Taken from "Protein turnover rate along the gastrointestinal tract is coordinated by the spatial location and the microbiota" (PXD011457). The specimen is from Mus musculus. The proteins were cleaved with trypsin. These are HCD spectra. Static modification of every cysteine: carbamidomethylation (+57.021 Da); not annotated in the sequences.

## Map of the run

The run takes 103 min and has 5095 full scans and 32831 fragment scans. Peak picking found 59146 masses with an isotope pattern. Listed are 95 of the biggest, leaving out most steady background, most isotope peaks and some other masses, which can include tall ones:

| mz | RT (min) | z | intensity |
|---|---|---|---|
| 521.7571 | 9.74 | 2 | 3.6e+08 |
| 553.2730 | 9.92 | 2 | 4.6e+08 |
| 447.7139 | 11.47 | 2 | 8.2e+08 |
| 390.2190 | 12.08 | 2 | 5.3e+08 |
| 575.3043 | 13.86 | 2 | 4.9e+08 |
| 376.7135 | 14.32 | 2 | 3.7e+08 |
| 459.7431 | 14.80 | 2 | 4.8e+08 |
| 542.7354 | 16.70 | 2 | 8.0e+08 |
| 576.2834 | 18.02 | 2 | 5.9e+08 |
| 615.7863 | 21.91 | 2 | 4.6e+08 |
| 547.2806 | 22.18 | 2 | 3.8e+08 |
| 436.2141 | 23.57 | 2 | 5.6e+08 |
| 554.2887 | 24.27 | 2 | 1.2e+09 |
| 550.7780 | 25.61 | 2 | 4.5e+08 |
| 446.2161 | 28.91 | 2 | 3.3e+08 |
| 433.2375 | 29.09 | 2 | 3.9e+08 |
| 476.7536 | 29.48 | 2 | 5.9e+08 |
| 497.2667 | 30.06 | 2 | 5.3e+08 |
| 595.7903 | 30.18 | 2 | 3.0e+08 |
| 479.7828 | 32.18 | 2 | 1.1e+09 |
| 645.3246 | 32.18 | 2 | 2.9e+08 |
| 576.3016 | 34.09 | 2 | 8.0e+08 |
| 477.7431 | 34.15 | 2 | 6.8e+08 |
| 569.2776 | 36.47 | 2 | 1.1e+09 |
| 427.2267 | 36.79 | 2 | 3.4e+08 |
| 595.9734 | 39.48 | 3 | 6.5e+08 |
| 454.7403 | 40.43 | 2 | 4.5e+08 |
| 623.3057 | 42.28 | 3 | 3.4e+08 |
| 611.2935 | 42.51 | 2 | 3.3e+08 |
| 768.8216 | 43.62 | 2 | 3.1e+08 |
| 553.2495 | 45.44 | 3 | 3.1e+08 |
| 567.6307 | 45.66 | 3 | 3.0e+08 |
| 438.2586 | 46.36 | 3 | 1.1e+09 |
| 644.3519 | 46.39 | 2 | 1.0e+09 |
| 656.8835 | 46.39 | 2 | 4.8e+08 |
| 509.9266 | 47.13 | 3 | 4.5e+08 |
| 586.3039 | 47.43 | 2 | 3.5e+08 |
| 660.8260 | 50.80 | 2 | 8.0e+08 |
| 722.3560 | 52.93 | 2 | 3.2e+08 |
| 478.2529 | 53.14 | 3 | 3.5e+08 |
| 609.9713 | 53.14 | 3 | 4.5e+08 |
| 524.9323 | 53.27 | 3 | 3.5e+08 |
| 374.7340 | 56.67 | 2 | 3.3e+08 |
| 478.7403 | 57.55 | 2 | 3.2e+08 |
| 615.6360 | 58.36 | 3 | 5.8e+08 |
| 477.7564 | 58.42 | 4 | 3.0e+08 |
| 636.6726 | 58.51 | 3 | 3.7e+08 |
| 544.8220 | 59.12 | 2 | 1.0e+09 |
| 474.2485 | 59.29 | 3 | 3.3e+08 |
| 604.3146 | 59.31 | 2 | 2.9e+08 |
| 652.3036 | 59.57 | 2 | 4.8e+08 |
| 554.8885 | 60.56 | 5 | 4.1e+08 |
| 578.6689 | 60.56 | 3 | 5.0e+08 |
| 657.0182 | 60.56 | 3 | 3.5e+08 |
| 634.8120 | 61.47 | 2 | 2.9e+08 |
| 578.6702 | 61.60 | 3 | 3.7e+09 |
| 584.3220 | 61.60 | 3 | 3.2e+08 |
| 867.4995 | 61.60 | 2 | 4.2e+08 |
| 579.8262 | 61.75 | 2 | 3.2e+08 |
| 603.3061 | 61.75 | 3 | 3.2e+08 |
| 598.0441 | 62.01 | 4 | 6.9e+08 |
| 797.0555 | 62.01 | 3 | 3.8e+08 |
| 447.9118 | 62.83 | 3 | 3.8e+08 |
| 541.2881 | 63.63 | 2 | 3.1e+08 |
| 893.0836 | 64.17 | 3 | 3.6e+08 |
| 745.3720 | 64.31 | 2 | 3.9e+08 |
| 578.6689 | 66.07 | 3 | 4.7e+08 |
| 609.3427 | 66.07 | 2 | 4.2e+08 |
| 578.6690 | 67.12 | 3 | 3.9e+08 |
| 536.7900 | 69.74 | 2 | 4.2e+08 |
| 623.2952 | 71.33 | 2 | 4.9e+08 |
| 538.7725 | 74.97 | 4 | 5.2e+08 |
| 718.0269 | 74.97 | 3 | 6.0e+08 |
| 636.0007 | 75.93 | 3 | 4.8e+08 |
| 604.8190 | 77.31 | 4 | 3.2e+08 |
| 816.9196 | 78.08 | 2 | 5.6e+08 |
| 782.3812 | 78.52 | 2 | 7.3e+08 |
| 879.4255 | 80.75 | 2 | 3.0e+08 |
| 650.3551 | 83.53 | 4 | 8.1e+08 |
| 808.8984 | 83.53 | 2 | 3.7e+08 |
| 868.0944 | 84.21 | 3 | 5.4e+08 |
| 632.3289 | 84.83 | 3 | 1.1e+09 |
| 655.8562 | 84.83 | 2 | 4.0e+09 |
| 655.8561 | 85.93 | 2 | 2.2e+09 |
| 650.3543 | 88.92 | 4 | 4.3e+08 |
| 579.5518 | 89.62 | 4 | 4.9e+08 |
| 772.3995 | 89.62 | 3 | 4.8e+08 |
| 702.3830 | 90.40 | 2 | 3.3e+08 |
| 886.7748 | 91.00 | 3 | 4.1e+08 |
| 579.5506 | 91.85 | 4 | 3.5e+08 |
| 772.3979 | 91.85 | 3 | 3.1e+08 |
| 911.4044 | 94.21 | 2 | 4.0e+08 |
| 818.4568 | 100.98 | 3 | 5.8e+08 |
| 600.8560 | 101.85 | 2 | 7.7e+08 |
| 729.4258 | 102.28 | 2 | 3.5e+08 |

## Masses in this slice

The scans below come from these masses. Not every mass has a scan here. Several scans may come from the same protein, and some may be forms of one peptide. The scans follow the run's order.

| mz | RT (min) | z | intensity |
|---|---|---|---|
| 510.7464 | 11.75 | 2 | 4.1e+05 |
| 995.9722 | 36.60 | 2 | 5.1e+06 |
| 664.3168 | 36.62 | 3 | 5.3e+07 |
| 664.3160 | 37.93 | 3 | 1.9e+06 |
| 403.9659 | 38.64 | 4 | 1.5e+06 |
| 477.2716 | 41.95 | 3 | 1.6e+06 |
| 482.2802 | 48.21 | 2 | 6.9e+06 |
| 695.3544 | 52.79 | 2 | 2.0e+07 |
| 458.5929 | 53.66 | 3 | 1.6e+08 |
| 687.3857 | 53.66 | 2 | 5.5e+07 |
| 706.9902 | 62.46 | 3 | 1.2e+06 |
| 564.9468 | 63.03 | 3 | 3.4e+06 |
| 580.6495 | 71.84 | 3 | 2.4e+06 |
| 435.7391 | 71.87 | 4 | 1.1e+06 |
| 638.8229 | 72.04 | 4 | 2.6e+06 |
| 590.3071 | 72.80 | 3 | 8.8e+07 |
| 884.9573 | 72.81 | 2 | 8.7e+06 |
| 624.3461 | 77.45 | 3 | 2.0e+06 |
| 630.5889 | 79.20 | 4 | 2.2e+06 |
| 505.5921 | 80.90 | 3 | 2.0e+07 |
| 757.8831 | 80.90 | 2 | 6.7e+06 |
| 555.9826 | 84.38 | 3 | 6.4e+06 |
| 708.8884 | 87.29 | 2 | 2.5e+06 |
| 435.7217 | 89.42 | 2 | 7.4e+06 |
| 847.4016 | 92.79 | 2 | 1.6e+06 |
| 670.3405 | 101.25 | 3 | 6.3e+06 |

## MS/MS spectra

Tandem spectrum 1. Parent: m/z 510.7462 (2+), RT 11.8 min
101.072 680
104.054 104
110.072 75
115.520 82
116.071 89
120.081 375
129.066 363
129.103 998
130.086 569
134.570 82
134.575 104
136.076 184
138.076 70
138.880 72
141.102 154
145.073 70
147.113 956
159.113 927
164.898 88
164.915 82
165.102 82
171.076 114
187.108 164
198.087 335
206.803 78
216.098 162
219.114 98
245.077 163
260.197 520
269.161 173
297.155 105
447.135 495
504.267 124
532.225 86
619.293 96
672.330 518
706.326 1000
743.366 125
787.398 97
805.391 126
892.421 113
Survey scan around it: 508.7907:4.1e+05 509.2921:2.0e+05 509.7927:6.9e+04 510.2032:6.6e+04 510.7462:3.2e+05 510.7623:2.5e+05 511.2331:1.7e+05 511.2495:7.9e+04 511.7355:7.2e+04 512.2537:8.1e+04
Top hit: GASVSDEDLK (firm)
Protein: MICOS complex subunit Mic19 (Chchd3, Q9CRB9)
Peak identities: 101.072 [a2]; 129.066 [b2]; 129.103 [y1-H2O]; 130.086 [y1-NH3]; 147.113 [y1]; 159.113 [int(SV-CO)]; 187.108 [int(SV)]; 198.087 [b3-H2O]; 216.098 [b3]; 245.077 [int(DE)]; 260.197 [y2]; 297.155 [b4-H2O]; 447.135 [int(SDED)]; 504.267 [y4]; 619.293 [y5]; 706.326 [y6]; 805.391 [y7]; 892.421 [y8]

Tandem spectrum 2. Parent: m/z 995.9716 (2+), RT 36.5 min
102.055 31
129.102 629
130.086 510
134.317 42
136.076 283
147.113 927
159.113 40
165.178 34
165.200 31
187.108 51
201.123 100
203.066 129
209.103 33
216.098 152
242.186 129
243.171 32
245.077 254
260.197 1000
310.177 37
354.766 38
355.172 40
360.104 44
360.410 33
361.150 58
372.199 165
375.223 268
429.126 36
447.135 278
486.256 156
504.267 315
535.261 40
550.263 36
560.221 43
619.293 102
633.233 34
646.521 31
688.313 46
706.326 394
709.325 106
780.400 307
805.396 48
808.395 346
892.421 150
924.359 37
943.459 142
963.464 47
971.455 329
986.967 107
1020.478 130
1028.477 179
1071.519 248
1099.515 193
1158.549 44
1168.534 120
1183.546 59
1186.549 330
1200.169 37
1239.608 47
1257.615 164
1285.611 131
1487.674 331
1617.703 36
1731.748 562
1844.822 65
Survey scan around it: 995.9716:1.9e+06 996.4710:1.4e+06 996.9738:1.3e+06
Compared with scan 1, this peptide measures about 970.45 Da heavier. Recurring here: scan 1's y1, y2, y4, y5, y6, y7 and y8. Moved by the same mass: that scan's b2 to 1099.515 (b10 here), b3 to 1186.549 (b11 here).
Top hit: SQRYSSVYGASVSDEDLK (firm)
Protein: MICOS complex subunit Mic19 (Chchd3, Q9CRB9)
Peak identities: 102.055 [imm. E]; 129.102 [y1-H2O]; 130.086 [y1-NH3]; 136.076 [imm. Y]; 147.113 [y1]; 159.113 [int(SV-CO)]; 187.108 [int(SV)]; 203.066 [int(SD)]; 216.098 [b2]; 242.186 [y2-H2O]; 243.171 [y2-NH3]; 245.077 [int(DE)]; 260.197 [y2]; 355.172 [b3-NH3]; 360.104 [int(DED)]; 372.199 [b3]; 375.223 [y3]; 447.135 [int(SDED)]; 486.256 [y4-H2O]; 504.267 [y4]; 535.261 [b4]; 550.263 [b10²⁺]; 619.293 [y5]; 688.313 [y6-H2O]; 706.326 [y6]; 709.325 [b6]; 780.400 [a7]; 805.396 [y7]; 808.395 [b7]; 892.421 [y8]; 943.459 [y17-H2O²⁺]; 963.464 [y9]; 971.455 [b8]; 986.967 [precursor-H2O²⁺]; 1020.478 [y10]; 1028.477 [b9]; 1071.519 [a10]; 1099.515 [b10]; 1158.549 [a11]; 1168.534 [b11-H2O]; 1183.546 [y11]; 1186.549 [b11]; 1257.615 [a12]; 1285.611 [b12]; 1487.674 [b14]; 1731.748 [b16]; 1844.822 [b17]

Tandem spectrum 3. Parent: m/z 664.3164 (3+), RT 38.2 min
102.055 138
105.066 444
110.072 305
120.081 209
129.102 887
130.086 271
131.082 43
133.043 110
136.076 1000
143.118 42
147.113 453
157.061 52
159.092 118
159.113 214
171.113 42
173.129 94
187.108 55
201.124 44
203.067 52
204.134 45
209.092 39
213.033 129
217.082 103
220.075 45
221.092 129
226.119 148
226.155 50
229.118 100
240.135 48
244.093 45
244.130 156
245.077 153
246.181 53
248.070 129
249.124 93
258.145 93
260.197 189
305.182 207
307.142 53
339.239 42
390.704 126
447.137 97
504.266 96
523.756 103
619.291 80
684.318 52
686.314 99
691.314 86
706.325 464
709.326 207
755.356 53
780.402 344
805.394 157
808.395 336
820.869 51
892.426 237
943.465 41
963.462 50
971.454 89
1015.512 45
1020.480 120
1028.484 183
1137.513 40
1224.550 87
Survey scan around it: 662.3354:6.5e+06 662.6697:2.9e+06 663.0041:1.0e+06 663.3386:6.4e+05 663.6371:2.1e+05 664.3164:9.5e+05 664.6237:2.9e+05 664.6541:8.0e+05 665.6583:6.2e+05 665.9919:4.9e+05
The same neutral mass as scan 2, at another charge, but 2 min later. Shared peaks include scan 2's y2, y4, y5, y6, y7, y8, y9 and y10.
Top hit: SQRYSSVYGASVSDEDLK (firm)
Protein: MICOS complex subunit Mic19 (Chchd3, Q9CRB9)
Peak identities: 102.055 [imm. E]; 129.102 [y1-H2O]; 130.086 [y1-NH3]; 136.076 [imm. Y]; 147.113 [y1]; 159.113 [int(SV-CO)]; 187.108 [int(SV)]; 201.124 [int(DL-CO)]; 203.067 [int(SD)]; 217.082 [int(DE-CO)]; 221.092 [int(YG)]; 229.118 [int(DL)]; 240.135 [int(ASV-H2O)]; 245.077 [int(DE)]; 258.145 [int(ASV)]; 260.197 [y2]; 447.137 [int(SDED)]; 504.266 [y4]; 619.291 [y5]; 691.314 [b6-H2O]; 706.325 [y6]; 709.326 [b6]; 780.402 [a7]; 805.394 [y7]; 808.395 [b7]; 892.426 [y8]; 943.465 [a8]; 963.462 [y9]; 971.454 [b8]; 1020.480 [y10]; 1028.484 [b9]

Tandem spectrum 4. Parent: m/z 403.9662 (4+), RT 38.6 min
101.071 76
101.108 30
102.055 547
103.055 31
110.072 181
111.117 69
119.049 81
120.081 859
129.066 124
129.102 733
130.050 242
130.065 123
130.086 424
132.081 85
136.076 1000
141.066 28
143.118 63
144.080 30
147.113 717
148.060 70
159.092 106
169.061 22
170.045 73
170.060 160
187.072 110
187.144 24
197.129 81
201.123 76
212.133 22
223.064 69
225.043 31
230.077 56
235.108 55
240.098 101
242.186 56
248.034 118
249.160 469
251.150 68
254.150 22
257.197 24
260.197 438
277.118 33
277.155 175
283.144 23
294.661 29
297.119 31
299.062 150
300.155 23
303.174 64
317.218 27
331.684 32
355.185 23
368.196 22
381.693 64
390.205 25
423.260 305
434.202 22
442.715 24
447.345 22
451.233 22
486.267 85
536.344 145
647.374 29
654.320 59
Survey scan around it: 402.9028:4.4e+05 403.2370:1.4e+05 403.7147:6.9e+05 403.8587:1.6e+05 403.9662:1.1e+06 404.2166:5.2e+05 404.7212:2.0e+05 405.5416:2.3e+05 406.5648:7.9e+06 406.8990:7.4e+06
Top hit: KKNDFEQGELYLK selected as M+1 (firm)
Protein: Serine beta-lactamase-like protein LACTB, mitochondrial (Lactb, Q9EP89)
Peak identities: 101.071 [imm. Q]; 101.108 [a1]; 102.055 [imm. E]; 120.081 [imm. F]; 129.102 [b2²⁺]; 130.086 [y1-NH3]; 136.076 [imm. Y]; 147.113 [y1]; 169.061 [int(GE-H2O)]; 187.072 [int(GE)]; 212.133 [y3²⁺]; 230.077 [int(ND)]; 242.186 [y2-H2O]; 249.160 [int(LY-CO)]; 257.197 [b2]; 260.197 [y2]; 277.118 [int(FE)]; 277.155 [int(LY)]; 300.155 [int(GEL)]; 381.693 [b6²⁺]; 423.260 [y3]; 486.267 [b4]; 536.344 [y4]; 647.374 [y5-H2O]

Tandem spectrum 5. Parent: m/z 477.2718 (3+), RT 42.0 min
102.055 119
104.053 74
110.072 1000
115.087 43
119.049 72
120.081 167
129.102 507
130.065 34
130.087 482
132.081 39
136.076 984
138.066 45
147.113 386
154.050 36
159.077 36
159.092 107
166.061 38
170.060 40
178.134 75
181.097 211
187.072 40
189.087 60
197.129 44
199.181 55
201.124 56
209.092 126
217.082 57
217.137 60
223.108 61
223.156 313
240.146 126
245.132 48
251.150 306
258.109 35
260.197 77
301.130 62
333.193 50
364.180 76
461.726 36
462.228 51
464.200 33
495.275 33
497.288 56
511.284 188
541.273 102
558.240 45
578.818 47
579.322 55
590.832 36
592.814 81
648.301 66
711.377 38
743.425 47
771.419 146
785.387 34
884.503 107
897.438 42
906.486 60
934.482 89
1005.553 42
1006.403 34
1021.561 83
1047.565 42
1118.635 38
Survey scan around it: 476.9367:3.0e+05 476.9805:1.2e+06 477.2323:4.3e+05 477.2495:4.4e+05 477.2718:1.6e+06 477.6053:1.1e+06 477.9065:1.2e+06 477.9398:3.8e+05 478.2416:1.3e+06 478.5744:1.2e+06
Top hit: HLMLLRQEYVK (firm)
Protein: Rabankyrin-5 (Ankfy1, Q810B6)
Peak identities: 102.055 [imm. E]; 104.053 [imm. M]; 110.072 [imm. H]; 129.102 [y1-H2O]; 130.087 [y1-NH3]; 136.076 [imm. Y]; 147.113 [y1]; 217.137 [int(LM-CO)]; 223.156 [a2]; 245.132 [int(LM)]; 251.150 [b2]; 258.109 [int(QE)]; 364.180 [b3-H2O]; 495.275 [b4]; 511.284 [b8²⁺]; 592.814 [b9²⁺]; 1021.561 [b8]

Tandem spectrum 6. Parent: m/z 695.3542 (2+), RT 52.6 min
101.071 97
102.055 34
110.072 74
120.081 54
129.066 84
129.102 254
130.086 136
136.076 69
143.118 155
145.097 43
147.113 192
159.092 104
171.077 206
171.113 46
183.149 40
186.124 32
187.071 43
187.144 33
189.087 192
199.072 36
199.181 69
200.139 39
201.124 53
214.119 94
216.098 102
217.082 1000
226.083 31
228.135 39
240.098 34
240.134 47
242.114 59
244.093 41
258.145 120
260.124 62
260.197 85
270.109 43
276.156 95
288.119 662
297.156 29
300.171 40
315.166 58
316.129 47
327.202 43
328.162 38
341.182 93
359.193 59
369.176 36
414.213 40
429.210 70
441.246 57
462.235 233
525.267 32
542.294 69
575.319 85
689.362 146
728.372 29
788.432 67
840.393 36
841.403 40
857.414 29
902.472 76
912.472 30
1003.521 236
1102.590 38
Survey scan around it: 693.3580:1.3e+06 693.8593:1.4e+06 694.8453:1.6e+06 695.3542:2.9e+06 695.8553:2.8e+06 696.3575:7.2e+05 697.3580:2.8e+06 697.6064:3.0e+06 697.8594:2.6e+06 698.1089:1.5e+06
Top hit: TDAVTNVNLWEK (firm)
Protein: 11-beta-hydroxysteroid dehydrogenase type 2 (Hsd11b2, P51661)
Peak identities: 102.055 [imm. E]; 129.102 [y1-H2O]; 130.086 [y1-NH3]; 143.118 [int(AV-CO)]; 147.113 [y1]; 159.092 [imm. W]; 171.113 [int(AV)]; 186.124 [int(NV-CO)]; 187.071 [int(DA)]; 189.087 [a2]; 199.072 [b2-H2O]; 200.139 [int(NL-CO)]; 201.124 [int(VT)]; 214.119 [int(NV)]; 216.098 [int(TN)]; 217.082 [b2]; 228.135 [int(NL)]; 258.145 [y2-H2O]; 260.124 [a3]; 270.109 [b3-H2O]; 276.156 [y2]; 288.119 [b3]; 297.156 [int(VTN-H2O)]; 300.171 [int(LW)]; 315.166 [int(VTN)]; 316.129 [int(WE)]; 327.202 [int(VNL)]; 328.162 [int(NVN)]; 369.176 [b4-H2O]; 414.213 [int(NLW)]; 429.210 [int(LWE)]; 441.246 [int(NVNL)]; 462.235 [y3]; 575.319 [y4]; 689.362 [y5]; 788.432 [y6]; 902.472 [y7]; 1003.521 [y8]; 1102.590 [y9]

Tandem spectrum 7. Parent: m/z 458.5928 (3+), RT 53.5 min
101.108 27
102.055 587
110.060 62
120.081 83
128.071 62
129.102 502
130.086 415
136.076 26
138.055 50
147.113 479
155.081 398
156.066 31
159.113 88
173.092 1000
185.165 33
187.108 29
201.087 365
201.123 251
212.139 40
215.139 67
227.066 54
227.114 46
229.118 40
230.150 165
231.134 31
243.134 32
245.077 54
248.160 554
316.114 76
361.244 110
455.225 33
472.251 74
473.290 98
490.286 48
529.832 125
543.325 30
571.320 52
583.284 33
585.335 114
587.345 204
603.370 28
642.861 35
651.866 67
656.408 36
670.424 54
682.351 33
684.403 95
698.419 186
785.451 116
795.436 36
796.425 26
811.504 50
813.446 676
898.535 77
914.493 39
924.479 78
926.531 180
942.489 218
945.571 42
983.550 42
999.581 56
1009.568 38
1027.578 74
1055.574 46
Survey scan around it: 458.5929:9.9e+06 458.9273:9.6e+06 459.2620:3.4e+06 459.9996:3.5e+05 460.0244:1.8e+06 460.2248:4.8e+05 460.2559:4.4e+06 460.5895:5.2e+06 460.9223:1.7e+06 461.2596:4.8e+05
Top hit: AEDISRVLEITK (firm)
Protein: 11-beta-hydroxysteroid dehydrogenase type 2 (Hsd11b2, P51661)
Peak identities: 101.108 [imm. K]; 102.055 [imm. E]; 129.102 [y1-H2O]; 130.086 [y1-NH3]; 147.113 [y1]; 173.092 [a2]; 201.087 [b2]; 201.123 [int(IS)]; 215.139 [int(IT)]; 227.066 [int(ED-H2O)]; 229.118 [int(DI)]; 230.150 [y2-H2O]; 231.134 [y2-NH3]; 243.134 [int(LE)]; 245.077 [int(ED)]; 248.160 [y2]; 316.114 [b3]; 361.244 [y3]; 472.251 [int(DISR)]; 473.290 [y8²⁺]; 490.286 [y4]; 529.832 [y9²⁺]; 587.345 [y10²⁺]; 603.370 [y5]; 642.861 [y11-H2O²⁺]; 651.866 [y11²⁺]; 945.571 [y8]

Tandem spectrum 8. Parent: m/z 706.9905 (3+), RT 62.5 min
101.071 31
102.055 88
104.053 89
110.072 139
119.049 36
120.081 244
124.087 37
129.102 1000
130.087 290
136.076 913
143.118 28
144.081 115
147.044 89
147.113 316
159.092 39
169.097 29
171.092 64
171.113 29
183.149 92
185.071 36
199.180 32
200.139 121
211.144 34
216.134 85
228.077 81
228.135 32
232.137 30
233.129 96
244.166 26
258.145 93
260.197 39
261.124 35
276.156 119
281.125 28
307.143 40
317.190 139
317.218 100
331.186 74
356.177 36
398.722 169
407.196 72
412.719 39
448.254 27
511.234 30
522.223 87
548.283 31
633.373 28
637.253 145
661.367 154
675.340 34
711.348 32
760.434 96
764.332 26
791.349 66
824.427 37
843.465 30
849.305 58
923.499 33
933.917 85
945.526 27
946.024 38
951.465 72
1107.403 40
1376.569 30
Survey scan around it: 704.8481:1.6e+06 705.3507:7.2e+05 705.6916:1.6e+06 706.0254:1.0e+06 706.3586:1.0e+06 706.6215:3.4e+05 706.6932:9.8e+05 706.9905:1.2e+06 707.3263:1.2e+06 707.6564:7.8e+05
Top hit: not identified

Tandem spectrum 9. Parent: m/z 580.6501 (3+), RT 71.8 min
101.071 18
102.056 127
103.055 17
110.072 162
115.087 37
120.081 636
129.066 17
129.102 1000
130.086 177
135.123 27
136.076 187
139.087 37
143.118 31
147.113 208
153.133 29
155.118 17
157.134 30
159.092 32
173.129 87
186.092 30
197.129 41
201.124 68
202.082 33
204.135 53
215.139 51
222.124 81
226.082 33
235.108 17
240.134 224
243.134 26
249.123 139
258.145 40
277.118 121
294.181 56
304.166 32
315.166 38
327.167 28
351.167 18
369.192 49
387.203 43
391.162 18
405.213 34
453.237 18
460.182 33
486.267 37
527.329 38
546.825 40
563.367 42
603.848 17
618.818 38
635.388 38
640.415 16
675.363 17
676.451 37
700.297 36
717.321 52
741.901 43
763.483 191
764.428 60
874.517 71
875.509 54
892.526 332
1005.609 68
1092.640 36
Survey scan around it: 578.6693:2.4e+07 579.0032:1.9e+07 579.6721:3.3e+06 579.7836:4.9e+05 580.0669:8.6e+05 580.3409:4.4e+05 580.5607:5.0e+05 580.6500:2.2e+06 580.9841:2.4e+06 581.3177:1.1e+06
Top hit: EKFENSIESLRLFK (firm)
Protein: Serine beta-lactamase-like protein LACTB, mitochondrial (Lactb, Q9EP89)
Peak identities: 102.056 [a1]; 120.081 [imm. F]; 129.102 [y1-H2O]; 130.086 [y1-NH3]; 147.113 [y1]; 173.129 [int(SI-CO)]; 201.124 [int(SI)]; 202.082 [int(NS)]; 204.135 [y3²⁺]; 215.139 [int(IE-CO)]; 240.134 [b2-H2O]; 243.134 [int(IE)]; 249.123 [int(FE-CO)]; 258.145 [b2]; 277.118 [int(FE)]; 294.181 [y2]; 315.166 [int(NSI)]; 387.203 [b3-H2O]; 391.162 [int(FEN)]; 405.213 [b3]; 486.267 [int(ESLR)]; 546.825 [y9²⁺]; 563.367 [y4]; 603.848 [y10²⁺]; 676.451 [y5]; 717.321 [b6-H2O]; 741.901 [y12²⁺]; 763.483 [y6]; 874.517 [y7-H2O]; 892.526 [y7]; 1005.609 [y8]; 1092.640 [y9]

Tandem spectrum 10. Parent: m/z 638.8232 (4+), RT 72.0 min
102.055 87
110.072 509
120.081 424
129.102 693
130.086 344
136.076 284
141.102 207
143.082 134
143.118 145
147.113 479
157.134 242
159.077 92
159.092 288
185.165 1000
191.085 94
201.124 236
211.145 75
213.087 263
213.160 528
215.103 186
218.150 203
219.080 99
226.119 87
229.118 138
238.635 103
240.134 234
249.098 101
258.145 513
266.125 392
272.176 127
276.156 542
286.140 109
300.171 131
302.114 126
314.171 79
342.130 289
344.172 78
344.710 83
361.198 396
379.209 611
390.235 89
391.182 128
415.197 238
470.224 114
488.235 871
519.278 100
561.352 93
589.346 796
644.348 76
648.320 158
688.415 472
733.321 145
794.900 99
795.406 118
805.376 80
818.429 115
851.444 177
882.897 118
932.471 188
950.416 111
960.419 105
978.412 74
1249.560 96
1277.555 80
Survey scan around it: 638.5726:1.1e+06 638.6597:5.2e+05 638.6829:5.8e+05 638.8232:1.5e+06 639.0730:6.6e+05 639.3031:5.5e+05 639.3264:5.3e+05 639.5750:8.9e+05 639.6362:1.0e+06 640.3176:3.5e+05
Top hit: HQLPLVVDAICTRGADMSVPDEK selected as M+1 (firm)
Protein: Rabankyrin-5 (Ankfy1, Q810B6)
Peak identities: 102.055 [imm. E]; 110.072 [imm. H]; 129.102 [y1-H2O]; 130.086 [y1-NH3]; 147.113 [y1]; 185.165 [int(LV-CO)]; 191.085 [int(MS-CO)]; 211.145 [int(LP)]; 213.087 [int(PD)]; 213.160 [int(LV)]; 215.103 [int(VD)]; 219.080 [int(MS)]; 238.635 [b4²⁺]; 249.098 [b2-NH3]; 258.145 [y2-H2O]; 266.125 [b2]; 276.156 [y2]; 286.140 [int(VDA)]; 314.171 [int(VVD)]; 342.130 [int(PDE)]; 344.710 [b6²⁺]; 361.198 [b3-H2O]; 379.209 [b3]; 391.182 [y3]; 415.197 [int(MSVP)]; 470.224 [y4-H2O]; 488.235 [y4]; 561.352 [a5]; 589.346 [b5]; 688.415 [b6]; 733.321 [y13²⁺]; 805.376 [y7]; 882.897 [y16²⁺]

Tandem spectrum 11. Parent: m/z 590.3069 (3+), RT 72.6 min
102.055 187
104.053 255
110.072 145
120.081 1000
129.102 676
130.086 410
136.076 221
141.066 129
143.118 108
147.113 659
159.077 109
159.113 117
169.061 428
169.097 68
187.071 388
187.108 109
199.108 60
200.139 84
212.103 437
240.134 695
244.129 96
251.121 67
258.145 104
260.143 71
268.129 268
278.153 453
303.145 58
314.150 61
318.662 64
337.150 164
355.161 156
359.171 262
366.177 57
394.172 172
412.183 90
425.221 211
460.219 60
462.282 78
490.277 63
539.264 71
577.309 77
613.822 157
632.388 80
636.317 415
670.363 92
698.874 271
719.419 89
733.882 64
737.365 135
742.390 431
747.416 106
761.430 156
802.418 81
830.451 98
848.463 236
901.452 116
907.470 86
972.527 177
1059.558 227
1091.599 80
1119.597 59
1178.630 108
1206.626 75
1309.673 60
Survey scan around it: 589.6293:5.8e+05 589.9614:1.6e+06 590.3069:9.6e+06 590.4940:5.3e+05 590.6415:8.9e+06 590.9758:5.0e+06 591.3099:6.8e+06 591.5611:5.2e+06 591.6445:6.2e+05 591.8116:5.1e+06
Top hit: EGVSGLYRGITPNFMK (firm)
Protein: Mitochondrial adenyl nucleotide antiporter SLC25A24 (Slc25a24, Q8BMD8)
Peak identities: 102.055 [a1]; 104.053 [imm. M]; 120.081 [imm. F]; 129.102 [y1-H2O]; 130.086 [y1-NH3]; 136.076 [imm. Y]; 147.113 [y1]; 159.077 [a2]; 159.113 [int(VS-CO)]; 169.061 [b2-H2O]; 169.097 [int(VS-H2O)]; 187.071 [b2]; 187.108 [int(VS)]; 199.108 [int(TP)]; 212.103 [int(PN)]; 244.129 [int(GVS)]; 258.145 [a3]; 260.143 [y2-H2O]; 268.129 [b3-H2O]; 278.153 [y2]; 318.662 [y5²⁺]; 355.161 [b4-H2O]; 359.171 [int(PNF)]; 412.183 [b5-H2O]; 425.221 [y3]; 460.219 [int(TPNF)]; 490.277 [int(GLYR)]; 539.264 [y4]; 613.822 [y10²⁺]; 636.317 [y5]; 670.363 [y11²⁺]; 698.874 [y12²⁺]; 733.882 [y13-NH3²⁺]; 737.365 [y6]; 742.390 [y13²⁺]; 901.452 [b9-H2O]; 907.470 [y8]

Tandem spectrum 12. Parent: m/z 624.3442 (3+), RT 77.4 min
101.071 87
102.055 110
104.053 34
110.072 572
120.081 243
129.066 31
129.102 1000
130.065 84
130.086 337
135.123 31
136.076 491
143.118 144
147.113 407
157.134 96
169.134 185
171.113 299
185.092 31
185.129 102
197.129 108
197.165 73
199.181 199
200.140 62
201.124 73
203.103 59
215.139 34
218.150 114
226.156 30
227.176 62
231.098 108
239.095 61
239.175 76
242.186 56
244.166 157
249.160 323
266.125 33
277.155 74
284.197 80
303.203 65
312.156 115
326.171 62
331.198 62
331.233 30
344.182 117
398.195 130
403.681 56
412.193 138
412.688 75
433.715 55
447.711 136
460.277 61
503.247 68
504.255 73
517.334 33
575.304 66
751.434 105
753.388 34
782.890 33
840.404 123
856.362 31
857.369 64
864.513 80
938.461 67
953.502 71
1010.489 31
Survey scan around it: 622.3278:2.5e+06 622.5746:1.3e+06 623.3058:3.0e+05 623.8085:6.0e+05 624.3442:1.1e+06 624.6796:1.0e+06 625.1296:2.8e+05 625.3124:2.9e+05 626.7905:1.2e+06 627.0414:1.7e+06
Top hit: KLTELFSVHQIDELAK (good)
Protein: Keratinocyte differentiation factor 1 (Kdf1, A2A9F4) (or a close relative)
Peak identities: 101.071 [imm. Q]; 102.055 [imm. E]; 110.072 [imm. H]; 120.081 [imm. F]; 129.102 [y1-H2O]; 130.086 [y1-NH3]; 147.113 [y1]; 200.140 [y2-H2O]; 201.124 [y2-NH3]; 218.150 [y2]; 242.186 [b2]; 326.171 [int(LTE-H2O)]; 331.233 [y3]; 344.182 [int(LTE)]; 460.277 [y4]; 575.304 [y5]; 953.502 [y8]
Likely co-fragmented peptide: NGQTREHALLAYTLGVK/3 at m/z 624.34, with 303.203 [y3]; 517.334 [y5]; 751.434 [y7]; 864.513 [y8]

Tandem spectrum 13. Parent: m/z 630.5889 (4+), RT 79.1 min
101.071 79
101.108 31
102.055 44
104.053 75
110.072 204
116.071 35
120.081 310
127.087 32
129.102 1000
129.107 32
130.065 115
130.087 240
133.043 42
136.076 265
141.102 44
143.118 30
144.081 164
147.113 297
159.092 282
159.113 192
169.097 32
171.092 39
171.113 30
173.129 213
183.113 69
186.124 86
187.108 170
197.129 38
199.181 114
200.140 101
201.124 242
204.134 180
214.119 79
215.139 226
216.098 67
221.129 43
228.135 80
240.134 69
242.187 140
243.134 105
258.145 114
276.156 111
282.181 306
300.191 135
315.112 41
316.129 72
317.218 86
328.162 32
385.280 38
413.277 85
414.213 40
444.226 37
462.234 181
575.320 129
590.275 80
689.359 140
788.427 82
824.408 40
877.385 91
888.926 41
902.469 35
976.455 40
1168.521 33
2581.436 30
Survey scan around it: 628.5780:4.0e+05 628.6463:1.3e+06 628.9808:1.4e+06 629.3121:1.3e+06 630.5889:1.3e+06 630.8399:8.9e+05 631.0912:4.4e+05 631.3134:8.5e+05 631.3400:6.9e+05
Relative to scan 6, this peptide measures about 1129.63 Da heavier. The peaks in common include that scan's y1, y2, y3, y4, y5, y6 and y7.
Top hit: VSIIKPGCFKTDAVTNVNLWEK (good)
Protein: 11-beta-hydroxysteroid dehydrogenase type 2 (Hsd11b2, P51661)
Peak identities: 101.108 [imm. K]; 102.055 [imm. E]; 120.081 [imm. F]; 129.102 [y1-H2O]; 130.087 [y1-NH3]; 133.043 [imm. C(cam)]; 147.113 [y1]; 159.092 [imm. W]; 159.113 [a2]; 169.097 [b2-H2O]; 187.108 [b2]; 258.145 [y2-H2O]; 276.156 [y2]; 282.181 [b3-H2O]; 300.191 [b3]; 315.112 [int(PGC)]; 328.162 [int(NVN)]; 385.280 [a4]; 413.277 [b4]; 414.213 [int(NLW)]; 444.226 [y3-H2O]; 462.234 [y3]; 575.320 [y4]; 590.275 [int(PGCFK)]; 689.359 [y5]; 788.427 [y6]; 902.469 [y7]

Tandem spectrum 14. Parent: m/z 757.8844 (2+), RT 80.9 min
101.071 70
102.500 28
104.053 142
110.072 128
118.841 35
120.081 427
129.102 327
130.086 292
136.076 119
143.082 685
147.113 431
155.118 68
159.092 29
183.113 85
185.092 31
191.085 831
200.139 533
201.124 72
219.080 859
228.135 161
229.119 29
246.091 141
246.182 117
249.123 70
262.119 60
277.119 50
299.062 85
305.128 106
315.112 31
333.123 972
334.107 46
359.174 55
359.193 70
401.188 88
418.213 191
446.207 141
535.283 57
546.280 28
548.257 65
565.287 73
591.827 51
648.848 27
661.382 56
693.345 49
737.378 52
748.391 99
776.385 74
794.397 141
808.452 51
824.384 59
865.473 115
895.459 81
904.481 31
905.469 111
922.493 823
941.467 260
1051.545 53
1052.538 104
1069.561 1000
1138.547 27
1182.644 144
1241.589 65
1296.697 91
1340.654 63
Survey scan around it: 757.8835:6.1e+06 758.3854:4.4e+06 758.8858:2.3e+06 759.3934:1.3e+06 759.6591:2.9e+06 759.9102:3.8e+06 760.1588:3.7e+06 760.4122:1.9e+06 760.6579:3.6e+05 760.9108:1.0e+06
Top hit: SMNIFGGFRQMVK (firm)
Protein: Mitochondrial adenyl nucleotide antiporter SLC25A24 (Slc25a24, Q8BMD8)
Peak identities: 101.071 [imm. Q]; 104.053 [imm. M]; 120.081 [imm. F]; 129.102 [y1-H2O]; 130.086 [y1-NH3]; 147.113 [y1]; 191.085 [a2]; 200.139 [int(NI-CO)]; 219.080 [b2]; 228.135 [int(NI)]; 246.091 [int(MN)]; 246.182 [y2]; 262.119 [int(FGG)]; 305.128 [a3]; 315.112 [b3-H2O]; 333.123 [b3]; 359.174 [int(MNI)]; 418.213 [a4]; 446.207 [b4]; 535.283 [y9²⁺]; 591.827 [y10²⁺]; 648.848 [y11²⁺]; 661.382 [y5]; 808.452 [y6]; 865.473 [y7]; 905.469 [y8-NH3]; 922.493 [y8]; 1052.538 [y9-NH3]; 1069.561 [y9]; 1138.547 [b10]; 1182.644 [y10]; 1296.697 [y11]

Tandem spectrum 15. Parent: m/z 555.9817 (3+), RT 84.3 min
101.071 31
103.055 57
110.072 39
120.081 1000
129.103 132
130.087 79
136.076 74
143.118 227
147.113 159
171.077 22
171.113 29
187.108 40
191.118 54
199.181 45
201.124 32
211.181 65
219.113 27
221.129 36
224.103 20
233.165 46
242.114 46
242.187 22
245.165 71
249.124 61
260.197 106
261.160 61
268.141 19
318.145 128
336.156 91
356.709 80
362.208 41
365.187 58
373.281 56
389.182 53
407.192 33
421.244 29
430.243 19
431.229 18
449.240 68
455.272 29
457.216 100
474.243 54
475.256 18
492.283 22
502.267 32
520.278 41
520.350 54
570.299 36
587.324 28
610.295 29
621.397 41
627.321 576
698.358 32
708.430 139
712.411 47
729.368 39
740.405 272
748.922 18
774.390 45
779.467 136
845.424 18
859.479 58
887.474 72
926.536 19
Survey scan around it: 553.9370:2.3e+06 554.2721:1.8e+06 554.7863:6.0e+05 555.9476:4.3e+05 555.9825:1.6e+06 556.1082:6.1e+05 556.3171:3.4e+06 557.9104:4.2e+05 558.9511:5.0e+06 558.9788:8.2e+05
Top hit: GIQRGDLFASTFLIK (firm)
Protein: Rabankyrin-5 (Ankfy1, Q810B6)
Peak identities: 101.071 [imm. Q]; 120.081 [imm. F]; 129.103 [y1-H2O]; 130.087 [y1-NH3]; 143.118 [a2]; 147.113 [y1]; 171.113 [b2]; 191.118 [int(FA-CO)]; 219.113 [int(FA)]; 221.129 [int(TF-CO)]; 233.165 [int(LF-CO)]; 242.187 [y2-H2O]; 249.124 [int(TF)]; 260.197 [y2]; 261.160 [int(LF)]; 318.145 [int(STF-H2O)]; 336.156 [int(STF)]; 362.208 [int(TFL)]; 373.281 [y3]; 407.192 [int(FAST)]; 449.240 [int(STFL)]; 455.272 [b4]; 457.216 [int(QRGD)]; 520.350 [y4]; 610.295 [b6-NH3]; 621.397 [y5]; 627.321 [b6]; 708.430 [y6]; 712.411 [a7]; 740.405 [b7]; 779.467 [y7]; 859.479 [a8]; 887.474 [b8]; 926.536 [y8]

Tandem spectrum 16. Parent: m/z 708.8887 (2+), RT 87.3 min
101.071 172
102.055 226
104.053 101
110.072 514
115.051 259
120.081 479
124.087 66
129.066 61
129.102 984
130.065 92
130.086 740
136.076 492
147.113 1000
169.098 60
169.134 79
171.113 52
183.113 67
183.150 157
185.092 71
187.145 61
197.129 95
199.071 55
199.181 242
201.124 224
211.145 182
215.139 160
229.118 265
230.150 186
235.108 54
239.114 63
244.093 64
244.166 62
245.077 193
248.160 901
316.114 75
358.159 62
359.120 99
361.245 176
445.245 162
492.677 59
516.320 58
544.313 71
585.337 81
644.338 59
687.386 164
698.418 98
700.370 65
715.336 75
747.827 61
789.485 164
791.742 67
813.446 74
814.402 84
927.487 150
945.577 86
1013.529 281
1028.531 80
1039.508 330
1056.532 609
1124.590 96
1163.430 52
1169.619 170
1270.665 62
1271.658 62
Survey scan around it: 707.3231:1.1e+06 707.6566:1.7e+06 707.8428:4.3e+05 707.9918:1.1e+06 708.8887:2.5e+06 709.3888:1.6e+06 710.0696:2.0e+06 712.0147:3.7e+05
Relative to scan 7, the neutral mass is about 43.01 Da heavier. Recurring here: that scan's y1, y2, y3 and y8. Moved by the same mass: scan 7's b2 to 244.093, b3 to 359.120.
Top hit: (carb)-AEDISRVLEITK (good)
Protein: 11-beta-hydroxysteroid dehydrogenase type 2 (Hsd11b2, P51661)
Peak identities: 102.055 [imm. E]; 115.051 [b1]; 129.102 [y1-H2O]; 130.086 [y1-NH3]; 147.113 [y1]; 183.113 [int(IS-H2O)]; 187.145 [int(IT-CO)]; 197.129 [int(IT-H2O)]; 201.124 [int(IS)]; 215.139 [int(IT)]; 229.118 [int(DI)]; 230.150 [y2-H2O]; 244.093 [b2]; 245.077 [int(ED)]; 248.160 [y2]; 358.159 [int(EDI)]; 359.120 [b3]; 361.245 [y3]; 700.370 [precursor-NH3²⁺]; 715.336 [b6]; 814.402 [b7]; 927.487 [b8]; 945.577 [y8]; 1028.531 [a9]; 1039.508 [b9-NH3]; 1056.532 [b9]; 1169.619 [b10]; 1270.665 [b11]; 1271.658 [b11 isotope]

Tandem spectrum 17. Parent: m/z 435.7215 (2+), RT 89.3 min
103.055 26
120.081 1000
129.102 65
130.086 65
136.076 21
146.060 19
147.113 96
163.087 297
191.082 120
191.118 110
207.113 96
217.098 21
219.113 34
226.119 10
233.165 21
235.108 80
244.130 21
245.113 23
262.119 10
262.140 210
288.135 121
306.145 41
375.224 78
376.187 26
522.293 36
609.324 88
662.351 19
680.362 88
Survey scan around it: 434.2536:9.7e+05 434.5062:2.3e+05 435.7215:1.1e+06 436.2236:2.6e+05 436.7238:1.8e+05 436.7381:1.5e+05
Top hit: FANYIDK (tentative)
Protein: Vimentin (Vim, P20152), if the peptide is right
Peak identities: 120.081 [imm. F]; 129.102 [y1-H2O]; 130.086 [y1-NH3]; 136.076 [imm. Y]; 147.113 [y1]; 191.118 [a2]; 219.113 [b2]; 244.130 [y2-H2O]; 245.113 [y2-NH3]; 262.140 [y2]; 375.224 [y3]

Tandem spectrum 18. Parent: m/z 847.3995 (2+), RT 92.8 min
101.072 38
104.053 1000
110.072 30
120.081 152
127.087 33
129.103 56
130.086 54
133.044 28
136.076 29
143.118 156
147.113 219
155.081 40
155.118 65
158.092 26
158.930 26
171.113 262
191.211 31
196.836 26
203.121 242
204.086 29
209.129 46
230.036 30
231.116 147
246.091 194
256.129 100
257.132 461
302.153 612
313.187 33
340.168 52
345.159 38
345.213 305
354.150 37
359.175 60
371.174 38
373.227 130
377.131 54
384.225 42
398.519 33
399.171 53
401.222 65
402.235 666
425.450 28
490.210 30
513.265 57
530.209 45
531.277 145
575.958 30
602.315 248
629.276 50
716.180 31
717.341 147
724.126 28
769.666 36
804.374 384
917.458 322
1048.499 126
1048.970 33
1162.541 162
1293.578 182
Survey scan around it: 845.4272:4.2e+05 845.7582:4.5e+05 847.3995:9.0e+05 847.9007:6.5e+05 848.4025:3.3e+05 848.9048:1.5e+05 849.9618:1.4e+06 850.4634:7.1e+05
Top hit: GLMVMNMISDAEGPTK (firm)
Protein: MTOR-associated protein MEAK7 (Meak7, Q8K0P3)
Peak identities: 104.053 [imm. M]; 127.087 [int(GP-CO)]; 129.103 [y1-H2O]; 130.086 [y1-NH3]; 143.118 [a2]; 147.113 [y1]; 155.081 [int(GP)]; 171.113 [b2]; 203.121 [int(MV-CO)]; 231.116 [int(MV)]; 246.091 [int(MN)]; 256.129 [int(GPT)]; 302.153 [b3]; 345.159 [int(VMN)]; 345.213 [y3]; 359.175 [int(NMI)]; 373.227 [a4]; 377.131 [int(MNM)]; 384.225 [y4-H2O]; 401.222 [b4]; 402.235 [y4]; 513.265 [y5-H2O]; 531.277 [y5]; 602.315 [y6]; 629.276 [b6-NH3]; 717.341 [y7]; 804.374 [y8]; 917.458 [y9]; 1048.499 [y10]; 1162.541 [y11]; 1293.578 [y12]

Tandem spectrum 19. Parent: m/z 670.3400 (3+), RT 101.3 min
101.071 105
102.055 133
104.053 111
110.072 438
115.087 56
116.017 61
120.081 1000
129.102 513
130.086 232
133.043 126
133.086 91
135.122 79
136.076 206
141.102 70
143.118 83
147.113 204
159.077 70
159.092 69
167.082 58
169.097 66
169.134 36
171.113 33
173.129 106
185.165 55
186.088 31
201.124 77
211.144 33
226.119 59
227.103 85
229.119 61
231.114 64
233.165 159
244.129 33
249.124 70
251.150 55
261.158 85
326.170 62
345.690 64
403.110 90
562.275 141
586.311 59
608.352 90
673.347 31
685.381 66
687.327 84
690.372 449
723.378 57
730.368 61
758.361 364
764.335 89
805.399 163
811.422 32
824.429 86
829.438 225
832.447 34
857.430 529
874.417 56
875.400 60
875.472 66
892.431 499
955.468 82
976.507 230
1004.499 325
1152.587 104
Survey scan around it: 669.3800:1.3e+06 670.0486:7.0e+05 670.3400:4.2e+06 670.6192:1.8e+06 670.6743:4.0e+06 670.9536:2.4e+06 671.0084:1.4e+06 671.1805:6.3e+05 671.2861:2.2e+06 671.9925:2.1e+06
Top hit: GDGMRGLAVFISDIRNCK (firm)
Protein: AP-2 complex subunit alpha-2 (Ap2a2, P17427) (or a close relative)
Peak identities: 104.053 [imm. M]; 120.081 [imm. F]; 129.102 [y1-H2O]; 130.086 [y1-NH3]; 133.043 [imm. C(cam)]; 143.118 [int(GL-CO)]; 147.113 [y1]; 171.113 [int(GL)]; 173.129 [int(IS-CO)]; 201.124 [int(IS)]; 229.119 [int(DI)]; 233.165 [int(FI-CO)]; 261.158 [int(FI)]; 345.690 [y5²⁺]; 673.347 [y5-NH3]; 687.327 [b7]; 690.372 [y5]; 730.368 [a8]; 758.361 [b8]; 805.399 [y6]; 829.438 [a9]; 857.430 [b9]; 874.417 [y7-H2O]; 875.400 [y7-NH3]; 892.431 [y7]; 976.507 [a10]; 1004.499 [b10]; 1152.587 [y9]

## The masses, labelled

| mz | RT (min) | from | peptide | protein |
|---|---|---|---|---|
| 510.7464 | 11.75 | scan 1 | GASVSDEDLK | Chchd3 |
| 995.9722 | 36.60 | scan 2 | SQRYSSVYGASVSDEDLK | Chchd3 |
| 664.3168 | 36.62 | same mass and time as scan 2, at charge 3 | SQRYSSVYGASVSDEDLK | Chchd3 |
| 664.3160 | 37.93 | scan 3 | SQRYSSVYGASVSDEDLK | Chchd3 |
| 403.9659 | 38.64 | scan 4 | KKNDFEQGELYLK selected as M+1 | Lactb |
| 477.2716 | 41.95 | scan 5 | HLMLLRQEYVK | Ankfy1 |
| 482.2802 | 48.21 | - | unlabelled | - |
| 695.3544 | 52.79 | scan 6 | TDAVTNVNLWEK | Hsd11b2 |
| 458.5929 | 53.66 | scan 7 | AEDISRVLEITK | Hsd11b2 |
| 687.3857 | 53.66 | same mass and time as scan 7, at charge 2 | AEDISRVLEITK | Hsd11b2 |
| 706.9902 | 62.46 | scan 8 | unlabelled | - |
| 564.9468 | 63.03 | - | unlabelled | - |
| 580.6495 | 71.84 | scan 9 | EKFENSIESLRLFK | Lactb |
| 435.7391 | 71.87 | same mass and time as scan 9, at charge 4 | EKFENSIESLRLFK | Lactb |
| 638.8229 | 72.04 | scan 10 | HQLPLVVDAICTRGADMSVPDEK selected as M+1 | Ankfy1 |
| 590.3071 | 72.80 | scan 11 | EGVSGLYRGITPNFMK | Slc25a24 |
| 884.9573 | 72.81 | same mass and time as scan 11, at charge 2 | EGVSGLYRGITPNFMK | Slc25a24 |
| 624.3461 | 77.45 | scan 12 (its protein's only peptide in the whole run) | KLTELFSVHQIDELAK | Kdf1 (or a close relative) (rests on one peptide) |
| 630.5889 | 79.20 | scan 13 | VSIIKPGCFKTDAVTNVNLWEK | Hsd11b2 |
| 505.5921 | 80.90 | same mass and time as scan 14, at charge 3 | SMNIFGGFRQMVK | Slc25a24 |
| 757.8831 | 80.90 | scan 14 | SMNIFGGFRQMVK | Slc25a24 |
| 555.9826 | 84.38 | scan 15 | GIQRGDLFASTFLIK | Ankfy1 |
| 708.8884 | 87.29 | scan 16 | (carb)-AEDISRVLEITK | Hsd11b2 |
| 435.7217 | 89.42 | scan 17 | FANYIDK (uncertain) | Vim, if the peptide is right |
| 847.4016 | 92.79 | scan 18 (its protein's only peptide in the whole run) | GLMVMNMISDAEGPTK | Meak7 (rests on one peptide) |
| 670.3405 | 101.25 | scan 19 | GDGMRGLAVFISDIRNCK | Ap2a2 (or a close relative) |

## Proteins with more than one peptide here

- Scans 1, 2 and 3: 2 peptides of MICOS complex subunit Mic19 (Chchd3, Q9CRB9). These scans cover residues 46-63 of its 227 residues.
- Scans 4 and 9: 2 peptides of Serine beta-lactamase-like protein LACTB, mitochondrial (Lactb, Q9EP89). These scans cover residues 287-313 of its 551 residues.
- Scans 5, 10 and 15: 3 peptides of Rabankyrin-5 (Ankfy1, Q810B6). These scans cover residues 12-22, 296-310 and 665-687 of its 1169 residues.
- Scans 6, 7, 13 and 16: 3 peptides of 11-beta-hydroxysteroid dehydrogenase type 2 (Hsd11b2, P51661). These scans cover residues 142-153 and 257-278 of its 386 residues.
- Scans 11 and 14: 2 peptides of Mitochondrial adenyl nucleotide antiporter SLC25A24 (Slc25a24, Q8BMD8). These scans cover residues 229-241 and 436-451 of its 475 residues.